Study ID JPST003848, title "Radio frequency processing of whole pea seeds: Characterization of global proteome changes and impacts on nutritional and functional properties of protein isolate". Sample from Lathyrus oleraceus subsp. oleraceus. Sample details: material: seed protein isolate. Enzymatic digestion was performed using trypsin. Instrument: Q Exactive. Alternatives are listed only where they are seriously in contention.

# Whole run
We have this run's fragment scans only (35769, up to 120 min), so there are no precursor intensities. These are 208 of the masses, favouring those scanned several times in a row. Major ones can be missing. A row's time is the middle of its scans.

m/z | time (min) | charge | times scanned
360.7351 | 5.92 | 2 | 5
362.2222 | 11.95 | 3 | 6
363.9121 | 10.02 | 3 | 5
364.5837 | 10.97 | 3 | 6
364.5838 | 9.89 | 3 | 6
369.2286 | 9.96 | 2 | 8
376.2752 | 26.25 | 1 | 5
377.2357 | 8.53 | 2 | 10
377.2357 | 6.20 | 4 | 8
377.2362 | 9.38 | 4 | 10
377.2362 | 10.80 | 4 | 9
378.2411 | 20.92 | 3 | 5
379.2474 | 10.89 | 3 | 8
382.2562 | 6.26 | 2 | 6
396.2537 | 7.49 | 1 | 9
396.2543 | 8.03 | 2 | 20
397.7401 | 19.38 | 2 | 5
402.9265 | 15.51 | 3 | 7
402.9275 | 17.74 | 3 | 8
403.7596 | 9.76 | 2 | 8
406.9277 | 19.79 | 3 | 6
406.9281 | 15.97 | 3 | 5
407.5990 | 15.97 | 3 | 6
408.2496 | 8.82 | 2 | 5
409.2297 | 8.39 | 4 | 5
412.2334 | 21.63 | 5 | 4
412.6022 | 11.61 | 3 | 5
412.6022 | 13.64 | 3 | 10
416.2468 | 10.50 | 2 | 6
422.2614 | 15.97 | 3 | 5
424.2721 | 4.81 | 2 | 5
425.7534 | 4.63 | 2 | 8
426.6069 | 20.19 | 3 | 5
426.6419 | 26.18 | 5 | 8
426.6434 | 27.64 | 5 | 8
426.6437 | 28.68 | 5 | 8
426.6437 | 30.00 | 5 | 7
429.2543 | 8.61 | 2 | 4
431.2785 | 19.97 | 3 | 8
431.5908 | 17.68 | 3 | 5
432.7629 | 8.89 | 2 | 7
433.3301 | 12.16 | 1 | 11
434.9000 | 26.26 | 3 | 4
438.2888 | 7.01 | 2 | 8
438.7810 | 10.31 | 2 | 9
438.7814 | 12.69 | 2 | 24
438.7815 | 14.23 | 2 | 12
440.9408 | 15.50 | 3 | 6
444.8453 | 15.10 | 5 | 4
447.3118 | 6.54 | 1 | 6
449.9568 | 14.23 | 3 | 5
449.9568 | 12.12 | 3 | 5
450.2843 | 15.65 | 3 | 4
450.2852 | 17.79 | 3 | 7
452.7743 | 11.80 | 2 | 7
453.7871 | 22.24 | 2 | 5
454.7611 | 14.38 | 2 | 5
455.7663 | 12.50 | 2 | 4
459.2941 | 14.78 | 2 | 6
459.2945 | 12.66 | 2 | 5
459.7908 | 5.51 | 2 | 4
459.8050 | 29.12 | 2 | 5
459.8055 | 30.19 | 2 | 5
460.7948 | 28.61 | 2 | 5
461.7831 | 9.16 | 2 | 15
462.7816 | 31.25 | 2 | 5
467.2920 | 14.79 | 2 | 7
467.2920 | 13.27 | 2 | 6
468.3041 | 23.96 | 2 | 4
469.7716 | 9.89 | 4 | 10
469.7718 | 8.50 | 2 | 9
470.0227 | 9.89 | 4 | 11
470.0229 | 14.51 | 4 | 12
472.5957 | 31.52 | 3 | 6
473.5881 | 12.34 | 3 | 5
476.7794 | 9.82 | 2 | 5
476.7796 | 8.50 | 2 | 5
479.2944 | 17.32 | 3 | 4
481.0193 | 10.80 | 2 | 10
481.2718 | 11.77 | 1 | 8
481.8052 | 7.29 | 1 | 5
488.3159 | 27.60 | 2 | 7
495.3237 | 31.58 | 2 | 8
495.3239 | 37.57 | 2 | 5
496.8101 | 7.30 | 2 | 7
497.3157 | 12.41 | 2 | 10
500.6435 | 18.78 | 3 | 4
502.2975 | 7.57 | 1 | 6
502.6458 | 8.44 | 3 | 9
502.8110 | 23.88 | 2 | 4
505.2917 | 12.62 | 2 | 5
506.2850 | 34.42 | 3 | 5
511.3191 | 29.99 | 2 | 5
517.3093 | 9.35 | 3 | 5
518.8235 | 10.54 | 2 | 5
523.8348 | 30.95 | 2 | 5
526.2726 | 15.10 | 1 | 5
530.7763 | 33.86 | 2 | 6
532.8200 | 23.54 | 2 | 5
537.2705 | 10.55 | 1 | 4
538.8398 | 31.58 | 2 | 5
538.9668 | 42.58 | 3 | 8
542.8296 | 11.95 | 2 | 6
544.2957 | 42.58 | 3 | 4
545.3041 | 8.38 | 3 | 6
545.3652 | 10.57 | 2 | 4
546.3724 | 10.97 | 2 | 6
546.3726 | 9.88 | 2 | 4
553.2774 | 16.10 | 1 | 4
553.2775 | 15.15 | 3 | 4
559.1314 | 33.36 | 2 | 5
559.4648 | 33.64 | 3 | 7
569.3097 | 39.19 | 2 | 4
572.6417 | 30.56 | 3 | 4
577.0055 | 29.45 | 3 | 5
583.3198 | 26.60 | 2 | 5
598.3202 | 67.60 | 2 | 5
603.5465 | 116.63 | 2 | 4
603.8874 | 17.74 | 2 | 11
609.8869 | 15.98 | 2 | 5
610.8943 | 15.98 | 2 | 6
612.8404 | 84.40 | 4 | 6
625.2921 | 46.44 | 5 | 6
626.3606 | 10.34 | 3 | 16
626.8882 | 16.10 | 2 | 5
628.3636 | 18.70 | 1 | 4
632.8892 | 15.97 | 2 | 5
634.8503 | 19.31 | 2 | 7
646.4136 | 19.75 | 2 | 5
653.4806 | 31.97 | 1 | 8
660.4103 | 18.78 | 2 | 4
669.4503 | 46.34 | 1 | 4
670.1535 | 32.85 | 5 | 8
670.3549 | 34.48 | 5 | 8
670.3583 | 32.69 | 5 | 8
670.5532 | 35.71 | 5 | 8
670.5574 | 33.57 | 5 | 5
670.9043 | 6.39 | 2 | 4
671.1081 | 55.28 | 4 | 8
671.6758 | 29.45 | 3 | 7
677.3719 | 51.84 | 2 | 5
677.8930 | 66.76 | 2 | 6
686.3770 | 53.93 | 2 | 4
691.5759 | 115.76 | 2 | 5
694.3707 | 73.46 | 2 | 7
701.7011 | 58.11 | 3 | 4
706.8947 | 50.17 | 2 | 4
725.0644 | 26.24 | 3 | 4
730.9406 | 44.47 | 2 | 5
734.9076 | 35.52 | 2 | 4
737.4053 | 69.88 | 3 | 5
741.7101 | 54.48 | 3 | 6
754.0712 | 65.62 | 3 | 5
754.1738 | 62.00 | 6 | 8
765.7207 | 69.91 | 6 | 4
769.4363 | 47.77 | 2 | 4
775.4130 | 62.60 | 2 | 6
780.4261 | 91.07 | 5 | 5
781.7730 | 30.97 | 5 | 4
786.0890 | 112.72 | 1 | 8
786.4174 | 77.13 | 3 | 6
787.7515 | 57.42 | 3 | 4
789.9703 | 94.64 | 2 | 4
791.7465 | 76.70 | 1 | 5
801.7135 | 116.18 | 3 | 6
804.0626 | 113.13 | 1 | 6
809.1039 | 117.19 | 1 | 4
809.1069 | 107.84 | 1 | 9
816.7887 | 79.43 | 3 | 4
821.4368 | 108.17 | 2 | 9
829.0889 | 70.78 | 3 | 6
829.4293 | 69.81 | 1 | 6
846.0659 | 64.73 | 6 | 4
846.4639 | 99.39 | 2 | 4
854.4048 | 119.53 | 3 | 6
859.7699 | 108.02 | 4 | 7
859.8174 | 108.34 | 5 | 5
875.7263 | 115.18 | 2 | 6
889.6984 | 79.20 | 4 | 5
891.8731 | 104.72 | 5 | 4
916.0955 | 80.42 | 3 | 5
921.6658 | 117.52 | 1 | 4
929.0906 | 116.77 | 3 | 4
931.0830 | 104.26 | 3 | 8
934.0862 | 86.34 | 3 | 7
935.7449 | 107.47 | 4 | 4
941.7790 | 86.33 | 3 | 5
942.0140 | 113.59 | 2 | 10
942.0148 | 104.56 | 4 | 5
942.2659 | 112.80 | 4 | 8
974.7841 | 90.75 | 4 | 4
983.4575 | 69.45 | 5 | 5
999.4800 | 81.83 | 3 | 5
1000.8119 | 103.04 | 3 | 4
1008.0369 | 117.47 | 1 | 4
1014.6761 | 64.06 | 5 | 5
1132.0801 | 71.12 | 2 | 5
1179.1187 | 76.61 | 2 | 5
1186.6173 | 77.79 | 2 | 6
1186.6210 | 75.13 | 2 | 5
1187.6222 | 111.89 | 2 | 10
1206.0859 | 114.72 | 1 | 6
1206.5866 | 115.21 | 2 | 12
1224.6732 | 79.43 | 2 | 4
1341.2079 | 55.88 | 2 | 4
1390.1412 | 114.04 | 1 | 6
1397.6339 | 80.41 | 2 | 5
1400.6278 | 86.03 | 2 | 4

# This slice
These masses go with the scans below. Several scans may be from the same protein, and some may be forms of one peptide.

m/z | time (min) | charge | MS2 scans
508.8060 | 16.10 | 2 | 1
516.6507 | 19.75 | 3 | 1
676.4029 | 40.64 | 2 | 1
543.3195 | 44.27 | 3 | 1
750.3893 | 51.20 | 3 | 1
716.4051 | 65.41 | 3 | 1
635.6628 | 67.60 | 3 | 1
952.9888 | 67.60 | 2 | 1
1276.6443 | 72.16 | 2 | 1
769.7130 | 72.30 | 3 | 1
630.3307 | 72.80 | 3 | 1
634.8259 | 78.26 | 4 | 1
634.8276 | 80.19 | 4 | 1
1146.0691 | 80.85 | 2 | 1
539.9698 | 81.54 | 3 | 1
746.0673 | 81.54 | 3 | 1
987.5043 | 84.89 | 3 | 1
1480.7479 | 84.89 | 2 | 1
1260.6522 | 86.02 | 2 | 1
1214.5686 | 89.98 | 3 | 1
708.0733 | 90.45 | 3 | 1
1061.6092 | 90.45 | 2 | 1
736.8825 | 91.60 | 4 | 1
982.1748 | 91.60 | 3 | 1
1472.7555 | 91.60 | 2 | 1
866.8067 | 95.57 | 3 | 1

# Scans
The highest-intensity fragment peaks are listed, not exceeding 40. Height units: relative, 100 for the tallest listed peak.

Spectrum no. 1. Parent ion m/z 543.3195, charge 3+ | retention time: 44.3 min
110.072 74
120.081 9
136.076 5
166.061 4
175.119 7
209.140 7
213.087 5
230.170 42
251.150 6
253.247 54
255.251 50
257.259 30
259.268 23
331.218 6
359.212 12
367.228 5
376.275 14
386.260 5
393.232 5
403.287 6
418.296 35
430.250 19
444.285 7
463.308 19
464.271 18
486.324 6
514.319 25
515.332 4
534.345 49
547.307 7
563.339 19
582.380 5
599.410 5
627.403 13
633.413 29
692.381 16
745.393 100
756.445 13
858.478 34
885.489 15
What it could be: {"(+229.16)-EALSDLHVASK(+229.16)": 0.99}
From: TPR repeat-containing thioredoxin TDX (KIW84_070026, A0A9D4VF46)
Annotation: 376.275 y1 | 463.308 y2 | 534.345 y3 | 633.413 y4 | 359.212 b1 | 430.250 b2 | 745.393 b5 | 858.478 b6 | 331.218 a1 | 251.150 LH internal | 110.072 imm H | 230.170 cleaved tag

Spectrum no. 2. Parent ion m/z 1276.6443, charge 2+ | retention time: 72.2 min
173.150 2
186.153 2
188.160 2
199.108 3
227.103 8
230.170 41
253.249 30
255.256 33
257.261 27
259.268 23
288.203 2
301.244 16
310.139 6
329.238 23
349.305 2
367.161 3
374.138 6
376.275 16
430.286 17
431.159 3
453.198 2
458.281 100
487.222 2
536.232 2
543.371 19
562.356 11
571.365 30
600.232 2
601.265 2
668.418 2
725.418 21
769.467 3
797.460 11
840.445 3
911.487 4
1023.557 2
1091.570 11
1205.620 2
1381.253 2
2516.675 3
What it could be: {"(+229.16)-VEIPEPEM(+15.99)INPM(+15.99)ADYWK(+229.16)": 0.99}
From: Oil body-associated protein 2A (KIW84_015179, A0A9D5BQ22)
Annotation: 376.275 y1 | 562.356 y2 | 725.418 y3 | 840.445 y4 | 911.487 y5 | 329.238 b1 | 458.281 b2 | 571.365 b3 | 668.418 b4 | 797.460 b5 | 1023.557 b7 | 1091.570 y7-64 | 1205.620 y8-64 | 301.244 a1 | 430.286 a2 | 543.371 a3 | 769.467 a5 | 199.108 PE-28 internal | 227.103 PE internal | 374.138 PEM(+15.99) internal | 431.159 PM(+15.99)AD internal | 453.198 PEPE internal | 487.222 PEM(+15.99)I internal | 600.232 PEPEM(+15.99) internal | 601.265 PEM(+15.99)IN internal | 230.170 cleaved tag

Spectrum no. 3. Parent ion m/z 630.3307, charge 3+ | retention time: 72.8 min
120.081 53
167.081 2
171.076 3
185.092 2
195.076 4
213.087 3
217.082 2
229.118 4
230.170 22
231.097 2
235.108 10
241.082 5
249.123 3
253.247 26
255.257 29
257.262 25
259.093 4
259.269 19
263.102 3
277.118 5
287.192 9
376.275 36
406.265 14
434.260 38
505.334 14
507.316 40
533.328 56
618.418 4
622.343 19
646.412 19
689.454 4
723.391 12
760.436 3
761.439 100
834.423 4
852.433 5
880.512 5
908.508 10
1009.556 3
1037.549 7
What it could be: {"(+229.16)-GFVIDFEETDMK(+229.16)": 0.99}
From: Oil body-associated protein 2A (KIW84_015179, A0A9D5BQ22)
Annotation: 376.275 y1 | 507.316 y2 | 622.343 y3 | 723.391 y4 | 852.433 y5 | 287.192 b1 | 434.260 b2 | 533.328 b3 | 646.412 b4 | 761.439 b5 | 908.508 b6 | 1037.549 b7 | 834.423 y5-18 | 406.265 a2 | 505.334 a3 | 618.418 a4 | 880.512 a6 | 1009.556 a7 | 213.087 ET-18 internal | 217.082 TD internal | 229.118 ID internal | 231.097 ET internal | 235.108 DF-28 internal | 241.082 EE-18 internal | 249.123 FE-28 internal | 259.093 EE internal | 263.102 DF internal | 277.118 FE internal | 120.081 imm F | 230.170 cleaved tag

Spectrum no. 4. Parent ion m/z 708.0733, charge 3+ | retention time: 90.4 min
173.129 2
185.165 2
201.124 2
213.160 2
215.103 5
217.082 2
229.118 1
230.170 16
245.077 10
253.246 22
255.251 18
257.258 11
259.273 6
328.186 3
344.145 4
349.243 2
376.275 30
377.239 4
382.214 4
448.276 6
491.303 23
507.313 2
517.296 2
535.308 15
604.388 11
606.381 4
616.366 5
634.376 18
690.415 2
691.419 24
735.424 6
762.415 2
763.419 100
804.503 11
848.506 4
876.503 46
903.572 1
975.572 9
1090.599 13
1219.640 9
What it could be: {"(+229.16)-FASVEIVDEVISLDK(+229.16)": 0.99}
From: serine--tRNA ligase (KIW84_064047, A0A9D5AAJ3)
Annotation: 376.275 y1 | 491.303 y2 | 604.388 y3 | 691.419 y4 | 804.503 y5 | 903.572 y6 | 377.239 b1 | 448.276 b2 | 535.308 b3 | 634.376 b4 | 763.419 b5 | 876.503 b6 | 975.572 b7 | 1090.599 b8 | 1219.640 b9 | 517.296 b3-18 | 616.366 b4-18 | 349.243 a1 | 507.313 a3 | 606.381 a4 | 735.424 a5 | 848.506 a6 | 173.129 IS-28 internal | 185.165 IV-28 internal | 201.124 IS internal | 213.160 IV internal | 215.103 VD internal | 217.082 DE-28 internal | 229.118 VE internal | 245.077 DE internal | 328.186 IVD internal | 344.145 VDE internal | 230.170 cleaved tag

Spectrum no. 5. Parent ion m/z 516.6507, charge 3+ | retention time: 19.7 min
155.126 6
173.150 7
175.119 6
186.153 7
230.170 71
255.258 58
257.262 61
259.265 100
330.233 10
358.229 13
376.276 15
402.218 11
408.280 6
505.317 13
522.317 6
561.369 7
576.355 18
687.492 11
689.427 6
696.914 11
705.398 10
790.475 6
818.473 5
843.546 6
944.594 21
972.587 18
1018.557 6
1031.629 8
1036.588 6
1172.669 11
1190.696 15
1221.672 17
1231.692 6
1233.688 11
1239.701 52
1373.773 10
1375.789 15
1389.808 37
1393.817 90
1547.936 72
What it could be: {"(+229.16)-QK(+229.16)QEAEK(+229.16)": 0.99}
From: ATPase inhibitor (KIW84_066175, A0A9D4WF23)
Annotation: 376.276 y1 | 505.317 y2 | 576.355 y3 | 705.398 y4 | 358.229 b1 | 843.546 b3 | 972.587 b4 | 522.317 b5^2 | 1172.669 b6 | 330.233 a1 | 687.492 a2 | 944.594 a4 | 1547.936 prec | 230.170 cleaved tag

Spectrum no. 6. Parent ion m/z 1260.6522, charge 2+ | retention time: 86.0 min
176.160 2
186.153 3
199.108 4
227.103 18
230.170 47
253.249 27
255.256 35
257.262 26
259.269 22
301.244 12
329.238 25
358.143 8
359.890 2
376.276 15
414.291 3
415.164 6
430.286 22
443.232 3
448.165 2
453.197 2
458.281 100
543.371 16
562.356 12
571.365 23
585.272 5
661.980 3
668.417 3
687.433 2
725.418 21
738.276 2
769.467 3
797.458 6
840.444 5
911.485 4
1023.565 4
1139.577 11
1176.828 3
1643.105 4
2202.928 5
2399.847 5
Relative to scan 2, the neutral mass is about 31.98 Da lighter. The peaks in common include that scan's b4, b5, b7, y1, y2, y3, y4 and y5.
What it could be: {"(+229.16)-VEIPEPEMINPMADYWK(+229.16)": 0.99}
From: Oil body-associated protein 2A (KIW84_015179, A0A9D5BQ22)
Annotation: 376.276 y1 | 562.356 y2 | 725.418 y3 | 840.444 y4 | 911.485 y5 | 1139.577 y7 | 329.238 b1 | 458.281 b2 | 571.365 b3 | 668.417 b4 | 797.458 b5 | 1023.565 b7 | 301.244 a1 | 430.286 a2 | 543.371 a3 | 769.467 a5 | 199.108 PE-28 internal | 227.103 PE internal | 358.143 PEM internal | 415.164 PMAD internal | 453.197 PEPE internal | 585.272 PEMIN internal | 230.170 cleaved tag

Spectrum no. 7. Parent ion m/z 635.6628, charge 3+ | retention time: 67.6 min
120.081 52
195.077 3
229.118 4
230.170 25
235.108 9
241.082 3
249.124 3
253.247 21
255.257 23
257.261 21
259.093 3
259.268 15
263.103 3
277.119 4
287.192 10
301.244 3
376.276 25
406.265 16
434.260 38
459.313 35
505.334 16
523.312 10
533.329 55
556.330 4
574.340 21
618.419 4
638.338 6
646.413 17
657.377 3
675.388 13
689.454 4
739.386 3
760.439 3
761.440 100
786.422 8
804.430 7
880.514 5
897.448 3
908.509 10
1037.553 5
Relative to scan 3, this peptide measures about 16.00 Da heavier. Shared peaks include that scan's b1, b2, b3, b4, b5, b6, b7 and y1. Moved by the same mass: that scan's y2 to 523.312, y3 to 638.338, y4 to 739.386.
What it could be: {"(+229.16)-GFVIDFEETDM(+15.99)K(+229.16)": 0.99}
From: Oil body-associated protein 2A (KIW84_015179, A0A9D5BQ22)
Annotation: 376.276 y1 | 523.312 y2 | 638.338 y3 | 739.386 y4 | 287.192 b1 | 434.260 b2 | 533.329 b3 | 646.413 b4 | 761.440 b5 | 908.509 b6 | 1037.553 b7 | 459.313 y2-64 | 574.340 y3-64 | 675.388 y4-64 | 804.430 y5-64 | 406.265 a2 | 505.334 a3 | 618.419 a4 | 880.514 a6 | 229.118 ID internal | 235.108 DF-28 internal | 241.082 EE-18 internal | 249.124 FE-28 internal | 259.093 EE internal | 263.103 DF internal | 277.119 FE internal | 120.081 imm F | 230.170 cleaved tag

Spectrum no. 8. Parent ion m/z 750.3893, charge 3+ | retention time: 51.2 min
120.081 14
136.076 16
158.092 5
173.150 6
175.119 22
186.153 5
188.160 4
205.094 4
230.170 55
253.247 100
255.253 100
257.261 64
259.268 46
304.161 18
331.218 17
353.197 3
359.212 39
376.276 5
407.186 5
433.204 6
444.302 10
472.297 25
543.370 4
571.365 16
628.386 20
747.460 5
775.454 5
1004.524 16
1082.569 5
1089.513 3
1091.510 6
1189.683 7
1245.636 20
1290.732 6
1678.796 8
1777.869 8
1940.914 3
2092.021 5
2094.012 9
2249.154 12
What it could be: {"(+229.16)-EIVGFNDYYK(+229.16)EEER": 0.99}
From: Isocitrate lyase (KIW84_036285, A0A9D4Y472)
Annotation: 175.119 y1 | 304.161 y2 | 433.204 y3 | 1082.569 y6 | 1245.636 y7 | 1678.796 y11 | 1777.869 y12 | 359.212 b1 | 472.297 b2 | 571.365 b3 | 628.386 b4 | 775.454 b5 | 1004.524 b7 | 158.092 y1-17 | 331.218 a1 | 444.302 a2 | 543.370 a3 | 747.460 a5 | 2249.154 prec | 120.081 imm F | 136.076 imm Y | 230.170 cleaved tag

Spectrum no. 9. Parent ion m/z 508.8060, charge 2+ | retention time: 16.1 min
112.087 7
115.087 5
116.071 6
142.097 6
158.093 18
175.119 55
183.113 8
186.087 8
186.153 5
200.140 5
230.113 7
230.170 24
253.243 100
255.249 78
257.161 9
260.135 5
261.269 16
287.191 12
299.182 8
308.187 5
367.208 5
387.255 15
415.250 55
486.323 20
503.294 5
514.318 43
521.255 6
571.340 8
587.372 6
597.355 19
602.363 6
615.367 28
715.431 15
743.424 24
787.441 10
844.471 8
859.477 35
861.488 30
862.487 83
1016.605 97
What it could be: {"(+229.16)-GQVTQVR": 0.99}
From: Retroviral polymerase SH3-like domain-containing protein (KIW84_040045, A0A9D4X6H8)
Annotation: 175.119 y1 | 503.294 y4 | 602.363 y5 | 287.191 b1 | 415.250 b2 | 514.318 b3 | 615.367 b4 | 743.424 b5 | 158.093 y1-17 | 257.161 y2-17 | 597.355 b4-18 | 387.255 a2 | 486.323 a3 | 587.372 a4 | 715.431 a5 | 1016.605 prec | 112.087 imm R-17 | 230.170 cleaved tag

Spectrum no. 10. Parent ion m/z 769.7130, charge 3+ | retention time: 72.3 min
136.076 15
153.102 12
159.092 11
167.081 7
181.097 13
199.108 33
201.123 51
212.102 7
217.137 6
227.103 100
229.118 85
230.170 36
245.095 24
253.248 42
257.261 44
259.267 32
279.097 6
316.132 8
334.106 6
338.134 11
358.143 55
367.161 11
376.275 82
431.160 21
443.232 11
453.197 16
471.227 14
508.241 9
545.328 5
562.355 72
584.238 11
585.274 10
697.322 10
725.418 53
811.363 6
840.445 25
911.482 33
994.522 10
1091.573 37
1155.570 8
Compared with scan 2, the neutral mass is about 245.16 Da lighter. The peaks in common include that scan's y1, y2, y3, y4 and y5.
What it could be: {"VEIPEPEMINPM(+15.99)ADYWK(+229.16)": 0.60, "VEIPEPEMINP(+15.99)MADYWK(+229.16)": 0.15, "VEIPEPEM(+15.99)INPMADYWK(+229.16)": 0.10, "something else": 0.15}
Too few site-determining ions to place the modification firmly.
From: Oil body-associated protein 2A (KIW84_015179, A0A9D5BQ22)
Annotation for the first candidate: 376.275 y1 | 562.355 y2 | 725.418 y3 | 840.445 y4 | 911.482 y5 | 1155.570 y7 | 229.118 b2 | 545.328 y2-17 | 994.522 y6-64 | 1091.573 y7-64 | 201.123 a2 | 199.108 PE-28 internal | 212.102 NP internal | 227.103 PE internal | 245.095 PM(+15.99) internal | 279.097 DY internal | 316.132 PM(+15.99)A internal | 334.106 M(+15.99)AD internal | 358.143 PEM internal | 431.160 PM(+15.99)AD internal | 453.197 PEPE internal | 471.227 PEMI internal | 584.238 PEPEM internal | 697.322 PEPEMI internal | 136.076 imm Y | 159.092 imm W | 230.170 cleaved tag

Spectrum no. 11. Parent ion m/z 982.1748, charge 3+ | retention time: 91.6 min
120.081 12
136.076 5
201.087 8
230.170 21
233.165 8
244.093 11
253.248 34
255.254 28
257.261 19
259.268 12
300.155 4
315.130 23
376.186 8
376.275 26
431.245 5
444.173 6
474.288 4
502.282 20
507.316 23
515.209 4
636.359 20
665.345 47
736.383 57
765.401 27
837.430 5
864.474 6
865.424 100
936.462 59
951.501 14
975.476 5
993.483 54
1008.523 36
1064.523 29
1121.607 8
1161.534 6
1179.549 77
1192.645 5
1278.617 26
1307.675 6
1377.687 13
What it could be: {"(+229.16)-SNAYAEAGADVVFIDALGSVEEMK(+229.16)": 0.99}
From: Isocitrate lyase (KIW84_036285, A0A9D4Y472)
Annotation: 376.275 y1 | 507.316 y2 | 636.359 y3 | 765.401 y4 | 864.474 y5 | 951.501 y6 | 1008.523 y7 | 1121.607 y8 | 1192.645 y9 | 1307.675 y10 | 431.245 b2 | 502.282 b3 | 665.345 b4 | 736.383 b5 | 865.424 b6 | 936.462 b7 | 993.483 b8 | 1064.523 b9 | 1179.549 b10 | 1278.617 b11 | 1377.687 b12 | 975.476 b8-18 | 1161.534 b10-18 | 474.288 a3 | 837.430 a6 | 201.087 AE internal | 244.093 GAD internal | 300.155 IDA internal | 315.130 AGAD internal | 376.186 FID internal | 120.081 imm F | 136.076 imm Y | 230.170 cleaved tag

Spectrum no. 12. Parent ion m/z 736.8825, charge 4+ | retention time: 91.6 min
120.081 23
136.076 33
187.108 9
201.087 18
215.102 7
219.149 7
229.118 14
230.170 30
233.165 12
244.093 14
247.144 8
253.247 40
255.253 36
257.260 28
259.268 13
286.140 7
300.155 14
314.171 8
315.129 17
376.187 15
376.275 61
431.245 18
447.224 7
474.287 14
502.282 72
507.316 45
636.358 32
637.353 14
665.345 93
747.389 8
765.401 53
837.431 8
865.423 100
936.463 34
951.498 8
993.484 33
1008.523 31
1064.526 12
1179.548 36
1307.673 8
Same neutral mass as scan 11, at another charge and at about the same time. Recurring here: scan 11's b10, y1, y2, y3, y4, y6, y7 and y10.
What it could be: {"(+229.16)-SNAYAEAGADVVFIDALGSVEEMK(+229.16)": 0.99}
From: Isocitrate lyase (KIW84_036285, A0A9D4Y472)
Annotation: 376.275 y1 | 507.316 y2 | 636.358 y3 | 765.401 y4 | 951.498 y6 | 1008.523 y7 | 1307.673 y10 | 431.245 b2 | 502.282 b3 | 665.345 b4 | 865.423 b6 | 936.463 b7 | 993.484 b8 | 1064.526 b9 | 1179.548 b10 | 747.389 y4-18 | 474.287 a3 | 637.353 a4 | 837.431 a6 | 187.108 SV internal | 201.087 AE internal | 215.102 DV internal | 219.149 VF-28 internal | 229.118 ID internal | 244.093 GAD internal | 247.144 VF internal | 286.140 ADV internal | 300.155 IDA internal | 314.171 DVV internal | 315.129 AGAD internal | 376.187 FID internal | 447.224 FIDA internal | 120.081 imm F | 136.076 imm Y | 230.170 cleaved tag

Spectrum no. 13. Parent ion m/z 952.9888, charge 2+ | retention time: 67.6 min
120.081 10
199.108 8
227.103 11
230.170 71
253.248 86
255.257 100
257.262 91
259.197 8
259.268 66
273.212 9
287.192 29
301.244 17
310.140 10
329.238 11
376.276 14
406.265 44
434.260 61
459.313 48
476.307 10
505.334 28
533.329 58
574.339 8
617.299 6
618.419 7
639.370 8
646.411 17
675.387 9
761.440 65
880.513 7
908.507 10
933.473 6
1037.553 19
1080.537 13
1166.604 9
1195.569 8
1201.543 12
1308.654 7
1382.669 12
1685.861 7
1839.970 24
The same neutral mass as scan 7, in a different charge state and at about the same time. Recurring here: scan 7's b1, b2, b3, b4, b5, b6, b7 and y1.
What it could be: {"(+229.16)-GFVIDFEETDM(+15.99)K(+229.16)": 0.99}
From: Oil body-associated protein 2A (KIW84_015179, A0A9D5BQ22)
Annotation: 376.276 y1 | 287.192 b1 | 434.260 b2 | 533.329 b3 | 646.411 b4 | 761.440 b5 | 908.507 b6 | 1037.553 b7 | 1166.604 b8 | 1382.669 b10 | 459.313 y2-64 | 574.339 y3-64 | 675.387 y4-64 | 933.473 y6-64 | 1080.537 y7-64 | 1195.569 y8-64 | 1308.654 y9-64 | 259.197 a1 | 406.265 a2 | 505.334 a3 | 618.419 a4 | 880.513 a6 | 120.081 imm F | 230.170 cleaved tag

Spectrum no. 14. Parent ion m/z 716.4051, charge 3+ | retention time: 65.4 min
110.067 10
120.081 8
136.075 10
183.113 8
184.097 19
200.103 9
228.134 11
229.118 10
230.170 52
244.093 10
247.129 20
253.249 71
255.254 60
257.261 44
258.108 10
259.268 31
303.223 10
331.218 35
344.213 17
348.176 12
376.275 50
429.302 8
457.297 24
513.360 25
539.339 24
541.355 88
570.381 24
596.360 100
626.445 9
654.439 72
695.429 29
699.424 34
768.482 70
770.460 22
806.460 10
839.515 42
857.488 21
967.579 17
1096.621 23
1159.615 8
What it could be: {"(+229.16)-TPILNAQELDQVGYK(+229.16)": 0.90}
From: Isocitrate lyase (KIW84_036285, A0A9D4Y472)
Annotation: 376.275 y1 | 539.339 y2 | 596.360 y3 | 695.429 y4 | 331.218 b1 | 541.355 b3 | 654.439 b4 | 768.482 b5 | 839.515 b6 | 967.579 b7 | 1096.621 b8 | 806.460 y5-17 | 303.223 a1 | 513.360 a3 | 626.445 a4 | 200.103 AQ internal | 228.134 LN internal | 229.118 LD internal | 244.093 DQ internal | 258.108 QE internal | 136.075 imm Y | 230.170 cleaved tag

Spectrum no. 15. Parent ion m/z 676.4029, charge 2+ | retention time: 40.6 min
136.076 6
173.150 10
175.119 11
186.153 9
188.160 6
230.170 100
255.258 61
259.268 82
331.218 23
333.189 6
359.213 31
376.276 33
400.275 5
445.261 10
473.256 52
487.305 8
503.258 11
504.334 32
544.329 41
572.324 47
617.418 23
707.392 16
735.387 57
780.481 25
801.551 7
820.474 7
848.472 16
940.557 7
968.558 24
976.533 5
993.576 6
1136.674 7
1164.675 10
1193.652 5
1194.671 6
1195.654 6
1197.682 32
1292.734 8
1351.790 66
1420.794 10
What it could be: {"(+229.16)-ENVYIQK(+229.16)": 0.99}
From: ATPase inhibitor (KIW84_066175, A0A9D4WF23)
Annotation: 376.276 y1 | 504.334 y2 | 617.418 y3 | 780.481 y4 | 359.213 b1 | 473.256 b2 | 572.324 b3 | 735.387 b4 | 848.472 b5 | 976.533 b6 | 487.305 y2-17 | 331.218 a1 | 445.261 a2 | 544.329 a3 | 707.392 a4 | 820.474 a5 | 1351.790 prec | 136.076 imm Y | 230.170 cleaved tag
Apparently also in the isolation window: (+229.16)-DHEK(+229.16)PVQQVIAEM(+15.99)TNGGVDR, 4+, precursor 675.11. Ions: 175.119 y1 | 503.258 y5 | 968.558 b4 | 1164.675 b6 | 1292.734 b7 | 1420.794 b8

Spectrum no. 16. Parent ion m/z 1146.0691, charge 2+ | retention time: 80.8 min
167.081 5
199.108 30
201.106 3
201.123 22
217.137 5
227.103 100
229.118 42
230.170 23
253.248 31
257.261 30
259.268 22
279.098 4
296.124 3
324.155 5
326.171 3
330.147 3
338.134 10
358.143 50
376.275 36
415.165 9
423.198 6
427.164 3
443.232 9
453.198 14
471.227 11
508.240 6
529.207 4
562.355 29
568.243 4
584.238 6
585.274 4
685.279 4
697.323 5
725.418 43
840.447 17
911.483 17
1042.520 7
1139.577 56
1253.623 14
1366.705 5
Compared with scan 6, this peptide measures about 229.17 Da lighter. Shared peaks include that scan's y1, y2, y3, y4, y5 and y7. Moved by the same mass: scan 6's b2 to 229.118.
What it could be: {"VEIPEPEMINPMADYWK(+229.16)": 0.99}
From: Oil body-associated protein 2A (KIW84_015179, A0A9D5BQ22)
Annotation: 376.275 y1 | 562.355 y2 | 725.418 y3 | 840.447 y4 | 911.483 y5 | 1042.520 y6 | 1139.577 y7 | 1253.623 y8 | 1366.705 y9 | 229.118 b2 | 201.123 a2 | 199.108 PE-28 internal | 227.103 PE internal | 279.098 DY internal | 324.155 PEP internal | 358.143 PEM internal | 415.165 PMAD internal | 453.198 PEPE internal | 471.227 PEMI internal | 584.238 PEPEM internal | 585.274 PEMIN internal | 697.323 PEPEMI internal | 230.170 cleaved tag

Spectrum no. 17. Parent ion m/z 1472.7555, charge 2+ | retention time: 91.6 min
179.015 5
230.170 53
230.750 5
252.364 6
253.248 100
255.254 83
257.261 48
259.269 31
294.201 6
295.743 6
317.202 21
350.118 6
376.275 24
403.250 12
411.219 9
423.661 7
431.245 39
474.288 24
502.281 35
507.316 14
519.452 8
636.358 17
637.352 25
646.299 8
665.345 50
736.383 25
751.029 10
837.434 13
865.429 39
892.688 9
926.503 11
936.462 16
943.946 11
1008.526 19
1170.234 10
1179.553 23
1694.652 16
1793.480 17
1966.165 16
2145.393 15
Same neutral mass as scan 12, at another charge and at about the same time. The peaks in common include scan 12's b4, b6, b7, b10, y1, y2, y3 and y7.
What it could be: {"(+229.16)-SNAYAEAGADVVFIDALGSVEEMK(+229.16)": 0.99}
From: Isocitrate lyase (KIW84_036285, A0A9D4Y472)
Annotation: 376.275 y1 | 507.316 y2 | 636.358 y3 | 1008.526 y7 | 317.202 b1 | 431.245 b2 | 502.281 b3 | 665.345 b4 | 736.383 b5 | 865.429 b6 | 936.462 b7 | 1179.553 b10 | 403.250 a2 | 474.288 a3 | 637.352 a4 | 837.434 a6 | 230.170 cleaved tag

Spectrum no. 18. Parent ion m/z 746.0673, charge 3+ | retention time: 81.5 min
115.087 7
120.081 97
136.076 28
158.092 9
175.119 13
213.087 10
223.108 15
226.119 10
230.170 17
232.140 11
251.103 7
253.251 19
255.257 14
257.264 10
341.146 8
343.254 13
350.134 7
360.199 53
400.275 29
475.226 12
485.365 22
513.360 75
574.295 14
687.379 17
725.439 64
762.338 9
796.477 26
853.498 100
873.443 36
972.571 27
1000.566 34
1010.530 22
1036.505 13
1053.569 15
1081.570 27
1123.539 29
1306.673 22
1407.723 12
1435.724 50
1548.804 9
What it could be: {"(+229.16)-LGLPDAGFISYGEIVDQGR": 0.99}
From: Isocitrate lyase (KIW84_036285, A0A9D4Y472)
Annotation: 175.119 y1 | 232.140 y2 | 360.199 y3 | 475.226 y4 | 574.295 y5 | 687.379 y6 | 873.443 y8 | 1036.505 y9 | 1123.539 y10 | 343.254 b1 | 400.275 b2 | 513.360 b3 | 725.439 b5 | 796.477 b6 | 853.498 b7 | 1000.566 b8 | 158.092 y1-17 | 485.365 a3 | 972.571 a8 | 213.087 PD internal | 223.108 SY-28 internal | 251.103 SY internal | 341.146 PDAG internal | 350.134 YGE internal | 120.081 imm F | 136.076 imm Y | 230.170 cleaved tag

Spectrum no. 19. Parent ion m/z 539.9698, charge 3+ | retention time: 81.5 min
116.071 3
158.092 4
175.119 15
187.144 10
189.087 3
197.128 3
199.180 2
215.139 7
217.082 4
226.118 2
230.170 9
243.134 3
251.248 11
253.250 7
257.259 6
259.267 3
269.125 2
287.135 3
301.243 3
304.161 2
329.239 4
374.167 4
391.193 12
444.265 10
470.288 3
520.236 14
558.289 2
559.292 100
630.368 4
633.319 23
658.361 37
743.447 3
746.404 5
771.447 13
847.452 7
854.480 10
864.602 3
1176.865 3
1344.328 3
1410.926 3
What it could be: {"(+229.16)-VDDVLTLLESER": 0.99}
From: a variant or close relative of Retroviral polymerase SH3-like domain-containing protein (KIW84_040045, A0A9D4X6H8)
Annotation: 175.119 y1 | 304.161 y2 | 391.193 y3 | 520.236 y4 | 633.319 y5 | 746.404 y6 | 847.452 y7 | 329.239 b1 | 444.265 b2 | 559.292 b3 | 658.361 b4 | 771.447 b5 | 158.092 y1-17 | 287.135 y2-17 | 374.167 y3-17 | 854.480 b6-18 | 301.243 a1 | 630.368 a4 | 743.447 a5 | 187.144 LT-28 internal | 189.087 ES-28 internal | 197.128 LT-18 internal | 215.139 LT internal | 217.082 ES internal | 243.134 LE internal | 230.170 cleaved tag

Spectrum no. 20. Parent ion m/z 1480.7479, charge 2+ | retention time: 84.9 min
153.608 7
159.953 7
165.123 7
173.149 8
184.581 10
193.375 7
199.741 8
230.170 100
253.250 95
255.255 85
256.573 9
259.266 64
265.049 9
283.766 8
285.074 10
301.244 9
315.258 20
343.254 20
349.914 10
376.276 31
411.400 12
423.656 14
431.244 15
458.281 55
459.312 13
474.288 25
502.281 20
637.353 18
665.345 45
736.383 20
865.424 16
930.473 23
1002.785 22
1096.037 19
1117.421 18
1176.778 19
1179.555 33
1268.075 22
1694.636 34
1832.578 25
Against scan 11, this peptide measures about 15.98 Da heavier. The peaks in common include scan 11's b2, b3, b4, b5, b6, b10 and y1.
What it could be: {"(+229.16)-SNAYAEAGADVVFIDALGSVEEM(+15.99)K(+229.16)": 0.90}
From: Isocitrate lyase (KIW84_036285, A0A9D4Y472)
Annotation: 376.276 y1 | 431.244 b2 | 502.281 b3 | 665.345 b4 | 736.383 b5 | 865.424 b6 | 1179.555 b10 | 459.312 y2-64 | 474.288 a3 | 637.353 a4 | 230.170 cleaved tag

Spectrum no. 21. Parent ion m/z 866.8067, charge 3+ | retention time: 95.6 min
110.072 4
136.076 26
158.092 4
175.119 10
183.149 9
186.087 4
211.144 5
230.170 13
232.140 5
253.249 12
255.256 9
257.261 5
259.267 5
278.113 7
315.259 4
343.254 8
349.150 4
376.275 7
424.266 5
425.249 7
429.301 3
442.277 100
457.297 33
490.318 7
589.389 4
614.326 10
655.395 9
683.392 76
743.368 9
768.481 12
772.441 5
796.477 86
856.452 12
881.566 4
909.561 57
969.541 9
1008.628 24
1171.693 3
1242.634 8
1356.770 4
What it could be: {"(+229.16)-LNPELLVYNAGTDILEGDPLGR": 0.99}
From: histone deacetylase (KIW84_060565, A0A9D4W001)
Annotation: 175.119 y1 | 232.140 y2 | 442.277 y4 | 614.326 y6 | 743.368 y7 | 856.452 y8 | 969.541 y9 | 1242.634 y12 | 343.254 b1 | 457.297 b2 | 683.392 b4 | 796.477 b5 | 909.561 b6 | 1008.628 b7 | 1171.693 b8 | 1356.770 b10 | 158.092 y1-17 | 424.266 y4-18 | 425.249 y4-17 | 315.259 a1 | 429.301 a2 | 655.395 a4 | 768.481 a5 | 881.566 a6 | 183.149 PL-28 internal | 186.087 NA internal | 211.144 PL internal | 278.113 YN internal | 349.150 YNA internal | 136.076 imm Y | 230.170 cleaved tag

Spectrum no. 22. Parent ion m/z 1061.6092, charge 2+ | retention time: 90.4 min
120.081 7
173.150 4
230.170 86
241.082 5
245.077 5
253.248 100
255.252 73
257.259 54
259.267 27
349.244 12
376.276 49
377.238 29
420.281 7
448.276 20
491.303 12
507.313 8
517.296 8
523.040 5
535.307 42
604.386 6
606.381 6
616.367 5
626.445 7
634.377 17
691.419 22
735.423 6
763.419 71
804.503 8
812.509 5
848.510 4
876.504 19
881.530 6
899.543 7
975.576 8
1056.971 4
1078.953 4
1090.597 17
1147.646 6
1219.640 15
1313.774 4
Same neutral mass as scan 4, in a different charge state and at about the same time. Recurring here: that scan's b7, b8, b9, y1, y2, y3, y4 and y5.
What it could be: {"(+229.16)-FASVEIVDEVISLDK(+229.16)": 0.99}
From: serine--tRNA ligase (KIW84_064047, A0A9D5AAJ3)
Annotation: 376.276 y1 | 491.303 y2 | 604.386 y3 | 691.419 y4 | 804.503 y5 | 1147.646 y8 | 377.238 b1 | 448.276 b2 | 535.307 b3 | 634.377 b4 | 763.419 b5 | 876.504 b6 | 975.576 b7 | 1090.597 b8 | 1219.640 b9 | 517.296 b3-18 | 616.367 b4-18 | 349.244 a1 | 420.281 a2 | 507.313 a3 | 606.381 a4 | 735.423 a5 | 848.510 a6 | 245.077 DE internal | 120.081 imm F | 230.170 cleaved tag

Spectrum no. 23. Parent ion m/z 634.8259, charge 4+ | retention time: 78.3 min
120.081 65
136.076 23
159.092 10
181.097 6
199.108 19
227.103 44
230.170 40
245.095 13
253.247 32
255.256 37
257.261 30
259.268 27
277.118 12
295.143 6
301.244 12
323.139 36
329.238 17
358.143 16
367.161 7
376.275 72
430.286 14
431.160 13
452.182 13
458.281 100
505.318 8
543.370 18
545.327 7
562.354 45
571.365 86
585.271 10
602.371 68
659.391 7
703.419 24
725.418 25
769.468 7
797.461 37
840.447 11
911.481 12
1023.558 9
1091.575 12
Relative to scan 2, the neutral mass is about 16.00 Da lighter. Shared peaks include that scan's b3, b5, b7, y1, y2, y3, y4 and y5.
What it could be: {"(+229.16)-VEIPEPEMINPM(+15.99)ADYWK(+229.16)": 0.55, "(+229.16)-VEIPEPEM(+15.99)INPMADYWK(+229.16)": 0.45}
Too few site-determining ions to place the modification firmly.
From: Oil body-associated protein 2A (KIW84_015179, A0A9D5BQ22)
Annotation for the first candidate: 376.275 y1 | 562.354 y2 | 725.418 y3 | 840.447 y4 | 911.481 y5 | 329.238 b1 | 458.281 b2 | 571.365 b3 | 797.461 b5 | 1023.558 b7 | 545.327 y2-17 | 1091.575 y7-64 | 301.244 a1 | 430.286 a2 | 543.370 a3 | 769.468 a5 | 199.108 PE-28 internal | 227.103 PE internal | 245.095 PM(+15.99) internal | 358.143 PEM internal | 431.160 PM(+15.99)AD internal | 585.271 PEMIN internal | 136.076 imm Y | 159.092 imm W | 230.170 cleaved tag

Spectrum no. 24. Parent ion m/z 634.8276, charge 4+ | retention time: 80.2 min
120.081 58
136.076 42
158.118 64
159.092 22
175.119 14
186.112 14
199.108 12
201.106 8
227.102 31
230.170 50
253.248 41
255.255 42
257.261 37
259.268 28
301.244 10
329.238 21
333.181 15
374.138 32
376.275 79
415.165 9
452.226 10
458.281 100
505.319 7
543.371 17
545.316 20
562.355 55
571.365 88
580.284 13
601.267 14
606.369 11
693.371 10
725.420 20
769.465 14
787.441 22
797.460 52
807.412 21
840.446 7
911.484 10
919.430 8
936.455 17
Relative to scan 2, the neutral mass is about 15.99 Da lighter. Shared peaks include that scan's b2, b3, b5, y1, y2, y3, y4 and y5.
What it could be: {"(+229.16)-VEIPEPEMINPM(+15.99)ADYWK(+229.16)": 0.55, "(+229.16)-VEIPEPEM(+15.99)INPMADYWK(+229.16)": 0.45}
Too few site-determining ions to place the modification firmly.
From: Oil body-associated protein 2A (KIW84_015179, A0A9D5BQ22)
Annotation for the first candidate: 376.275 y1 | 562.355 y2 | 725.420 y3 | 840.446 y4 | 911.484 y5 | 329.238 b1 | 458.281 b2 | 571.365 b3 | 797.460 b5 | 301.244 a1 | 543.371 a3 | 769.465 a5 | 199.108 PE-28 internal | 227.102 PE internal | 136.076 imm Y | 159.092 imm W | 230.170 cleaved tag

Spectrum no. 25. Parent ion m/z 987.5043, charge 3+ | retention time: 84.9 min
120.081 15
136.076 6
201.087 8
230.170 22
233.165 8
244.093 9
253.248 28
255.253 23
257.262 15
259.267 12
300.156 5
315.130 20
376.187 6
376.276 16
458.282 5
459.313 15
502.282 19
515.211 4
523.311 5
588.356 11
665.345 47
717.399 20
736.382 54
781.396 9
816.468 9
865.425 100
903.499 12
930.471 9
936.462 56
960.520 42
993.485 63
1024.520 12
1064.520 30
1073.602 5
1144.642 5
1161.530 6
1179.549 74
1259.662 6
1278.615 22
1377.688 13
Same neutral mass as scan 20, in a different charge state and at about the same time. The peaks in common include that scan's b3, b4, b5, b6, b10 and y1.
What it could be: {"(+229.16)-SNAYAEAGADVVFIDALGSVEEM(+15.99)K(+229.16)": 0.99}
From: Isocitrate lyase (KIW84_036285, A0A9D4Y472)
Annotation: 376.276 y1 | 523.311 y2 | 781.396 y4 | 1024.520 y7 | 502.282 b3 | 665.345 b4 | 736.382 b5 | 865.425 b6 | 936.462 b7 | 993.485 b8 | 1064.520 b9 | 1179.549 b10 | 1278.615 b11 | 1377.688 b12 | 459.313 y2-64 | 588.356 y3-64 | 717.399 y4-64 | 816.468 y5-64 | 903.499 y6-64 | 960.520 y7-64 | 1073.602 y8-64 | 1144.642 y9-64 | 1259.662 y10-64 | 1161.530 b10-18 | 201.087 AE internal | 244.093 GAD internal | 300.156 IDA internal | 315.130 AGAD internal | 376.187 FID internal | 120.081 imm F | 136.076 imm Y | 230.170 cleaved tag

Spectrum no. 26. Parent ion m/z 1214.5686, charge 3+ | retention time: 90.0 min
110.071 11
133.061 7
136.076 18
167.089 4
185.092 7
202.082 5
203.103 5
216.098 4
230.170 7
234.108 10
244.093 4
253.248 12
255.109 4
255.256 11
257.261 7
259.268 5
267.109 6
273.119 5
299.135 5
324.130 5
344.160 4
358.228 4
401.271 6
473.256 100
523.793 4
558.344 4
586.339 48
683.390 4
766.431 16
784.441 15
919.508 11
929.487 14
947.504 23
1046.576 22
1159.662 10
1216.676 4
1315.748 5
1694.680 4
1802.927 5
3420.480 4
What it could be: {"[+229.1629]-GADIPTYVIGVNEQDYGHEVADIISNASC[+45.9877]TTN": 0.90}
From: Glyceraldehyde-3-phosphate dehydrogenase B, chloroplastic (GAPB, P12859)
Annotation: 133.061 y1 | 234.108 y2 | 358.228 b2 | 473.256 b3 | 586.339 b4 | 683.390 b5 | 784.441 b6 | 947.504 b7 | 1046.576 b8 | 1159.662 b9 | 1216.676 b10 | 1315.748 b11 | 216.098 y2-18 | 766.431 b6-18 | 929.487 b7-18 | 558.344 a4 | 919.508 a7 | 185.092 TT-18 internal | 202.082 SN internal | 203.103 TT internal | 244.093 NE internal | 255.109 SNA-18 internal | 267.109 HE internal | 273.119 SNA internal | 324.130 GHE internal | 110.071 imm H | 136.076 imm Y | 230.170 cleaved tag

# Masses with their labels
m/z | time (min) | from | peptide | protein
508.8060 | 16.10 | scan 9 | (+229.16)-GQVTQVR | Retroviral polymerase SH3-like domain-containing protein (A0A9D4X6H8)
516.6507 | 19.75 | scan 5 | (+229.16)-QK(+229.16)QEAEK(+229.16) | ATPase inhibitor (A0A9D4WF23)
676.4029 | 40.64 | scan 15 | (+229.16)-ENVYIQK(+229.16) | ATPase inhibitor (A0A9D4WF23)
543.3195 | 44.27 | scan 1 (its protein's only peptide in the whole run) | (+229.16)-EALSDLHVASK(+229.16) | TPR repeat-containing thioredoxin TDX (A0A9D4VF46) (rests on one peptide)
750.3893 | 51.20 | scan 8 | (+229.16)-EIVGFNDYYK(+229.16)EEER | Isocitrate lyase (A0A9D4Y472)
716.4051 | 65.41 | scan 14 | (+229.16)-TPILNAQELDQVGYK(+229.16) | Isocitrate lyase (A0A9D4Y472)
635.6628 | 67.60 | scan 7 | (+229.16)-GFVIDFEETDM(+15.99)K(+229.16) | Oil body-associated protein 2A (A0A9D5BQ22)
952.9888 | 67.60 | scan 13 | (+229.16)-GFVIDFEETDM(+15.99)K(+229.16) | Oil body-associated protein 2A (A0A9D5BQ22)
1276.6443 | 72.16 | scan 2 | (+229.16)-VEIPEPEM(+15.99)INPM(+15.99)ADYWK(+229.16) | Oil body-associated protein 2A (A0A9D5BQ22)
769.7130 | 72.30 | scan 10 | VEIPEPEMINPM(+15.99)ADYWK(+229.16) (site uncertain) | Oil body-associated protein 2A (A0A9D5BQ22)
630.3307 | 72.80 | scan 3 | (+229.16)-GFVIDFEETDMK(+229.16) | Oil body-associated protein 2A (A0A9D5BQ22)
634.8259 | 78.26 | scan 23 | (+229.16)-VEIPEPEMINPM(+15.99)ADYWK(+229.16) (site uncertain) | Oil body-associated protein 2A (A0A9D5BQ22)
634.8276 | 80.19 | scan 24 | (+229.16)-VEIPEPEMINPM(+15.99)ADYWK(+229.16) (site uncertain) | Oil body-associated protein 2A (A0A9D5BQ22)
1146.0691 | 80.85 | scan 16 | VEIPEPEMINPMADYWK(+229.16) | Oil body-associated protein 2A (A0A9D5BQ22)
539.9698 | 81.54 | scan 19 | (+229.16)-VDDVLTLLESER | a variant or close relative of Retroviral polymerase SH3-like domain-containing protein (A0A9D4X6H8)
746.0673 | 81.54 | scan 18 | (+229.16)-LGLPDAGFISYGEIVDQGR | Isocitrate lyase (A0A9D4Y472)
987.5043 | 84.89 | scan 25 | (+229.16)-SNAYAEAGADVVFIDALGSVEEM(+15.99)K(+229.16) | Isocitrate lyase (A0A9D4Y472)
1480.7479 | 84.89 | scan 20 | (+229.16)-SNAYAEAGADVVFIDALGSVEEM(+15.99)K(+229.16) | Isocitrate lyase (A0A9D4Y472)
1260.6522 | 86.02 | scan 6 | (+229.16)-VEIPEPEMINPMADYWK(+229.16) | Oil body-associated protein 2A (A0A9D5BQ22)
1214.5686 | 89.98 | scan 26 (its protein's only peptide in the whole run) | [+229.1629]-GADIPTYVIGVNEQDYGHEVADIISNASC[+45.9877]TTN | GAPB (rests on one peptide)
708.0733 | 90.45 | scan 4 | (+229.16)-FASVEIVDEVISLDK(+229.16) | serine--tRNA ligase (A0A9D5AAJ3)
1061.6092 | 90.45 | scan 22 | (+229.16)-FASVEIVDEVISLDK(+229.16) | serine--tRNA ligase (A0A9D5AAJ3)
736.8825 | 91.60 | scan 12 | (+229.16)-SNAYAEAGADVVFIDALGSVEEMK(+229.16) | Isocitrate lyase (A0A9D4Y472)
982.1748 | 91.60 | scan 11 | (+229.16)-SNAYAEAGADVVFIDALGSVEEMK(+229.16) | Isocitrate lyase (A0A9D4Y472)
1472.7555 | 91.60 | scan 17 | (+229.16)-SNAYAEAGADVVFIDALGSVEEMK(+229.16) | Isocitrate lyase (A0A9D4Y472)
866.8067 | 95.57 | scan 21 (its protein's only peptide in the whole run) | (+229.16)-LNPELLVYNAGTDILEGDPLGR | histone deacetylase (A0A9D4W001) (rests on one peptide)

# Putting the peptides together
- Scans 2, 3, 6, 7, 10, 13, 16, 23 and 24: 2 peptides of Oil body-associated protein 2A (KIW84_015179, A0A9D5BQ22). These scans cover residues 208-224 and 229-240 of its 246 residues.
- Scans 5 and 15: 2 peptides of ATPase inhibitor (KIW84_066175, A0A9D4WF23). These scans cover residues 43-49 and 58-64 of its 96 residues.
- Scans 8, 11, 12, 14, 17, 18, 20 and 25: 4 peptides of Isocitrate lyase (KIW84_036285, A0A9D4Y472). These scans cover residues 61-79, 182-205, 227-241 and 283-296 of its 305 residues.
- Scans 9 and 19: 2 peptides of Retroviral polymerase SH3-like domain-containing protein (KIW84_040045, A0A9D4X6H8) or of its close relatives.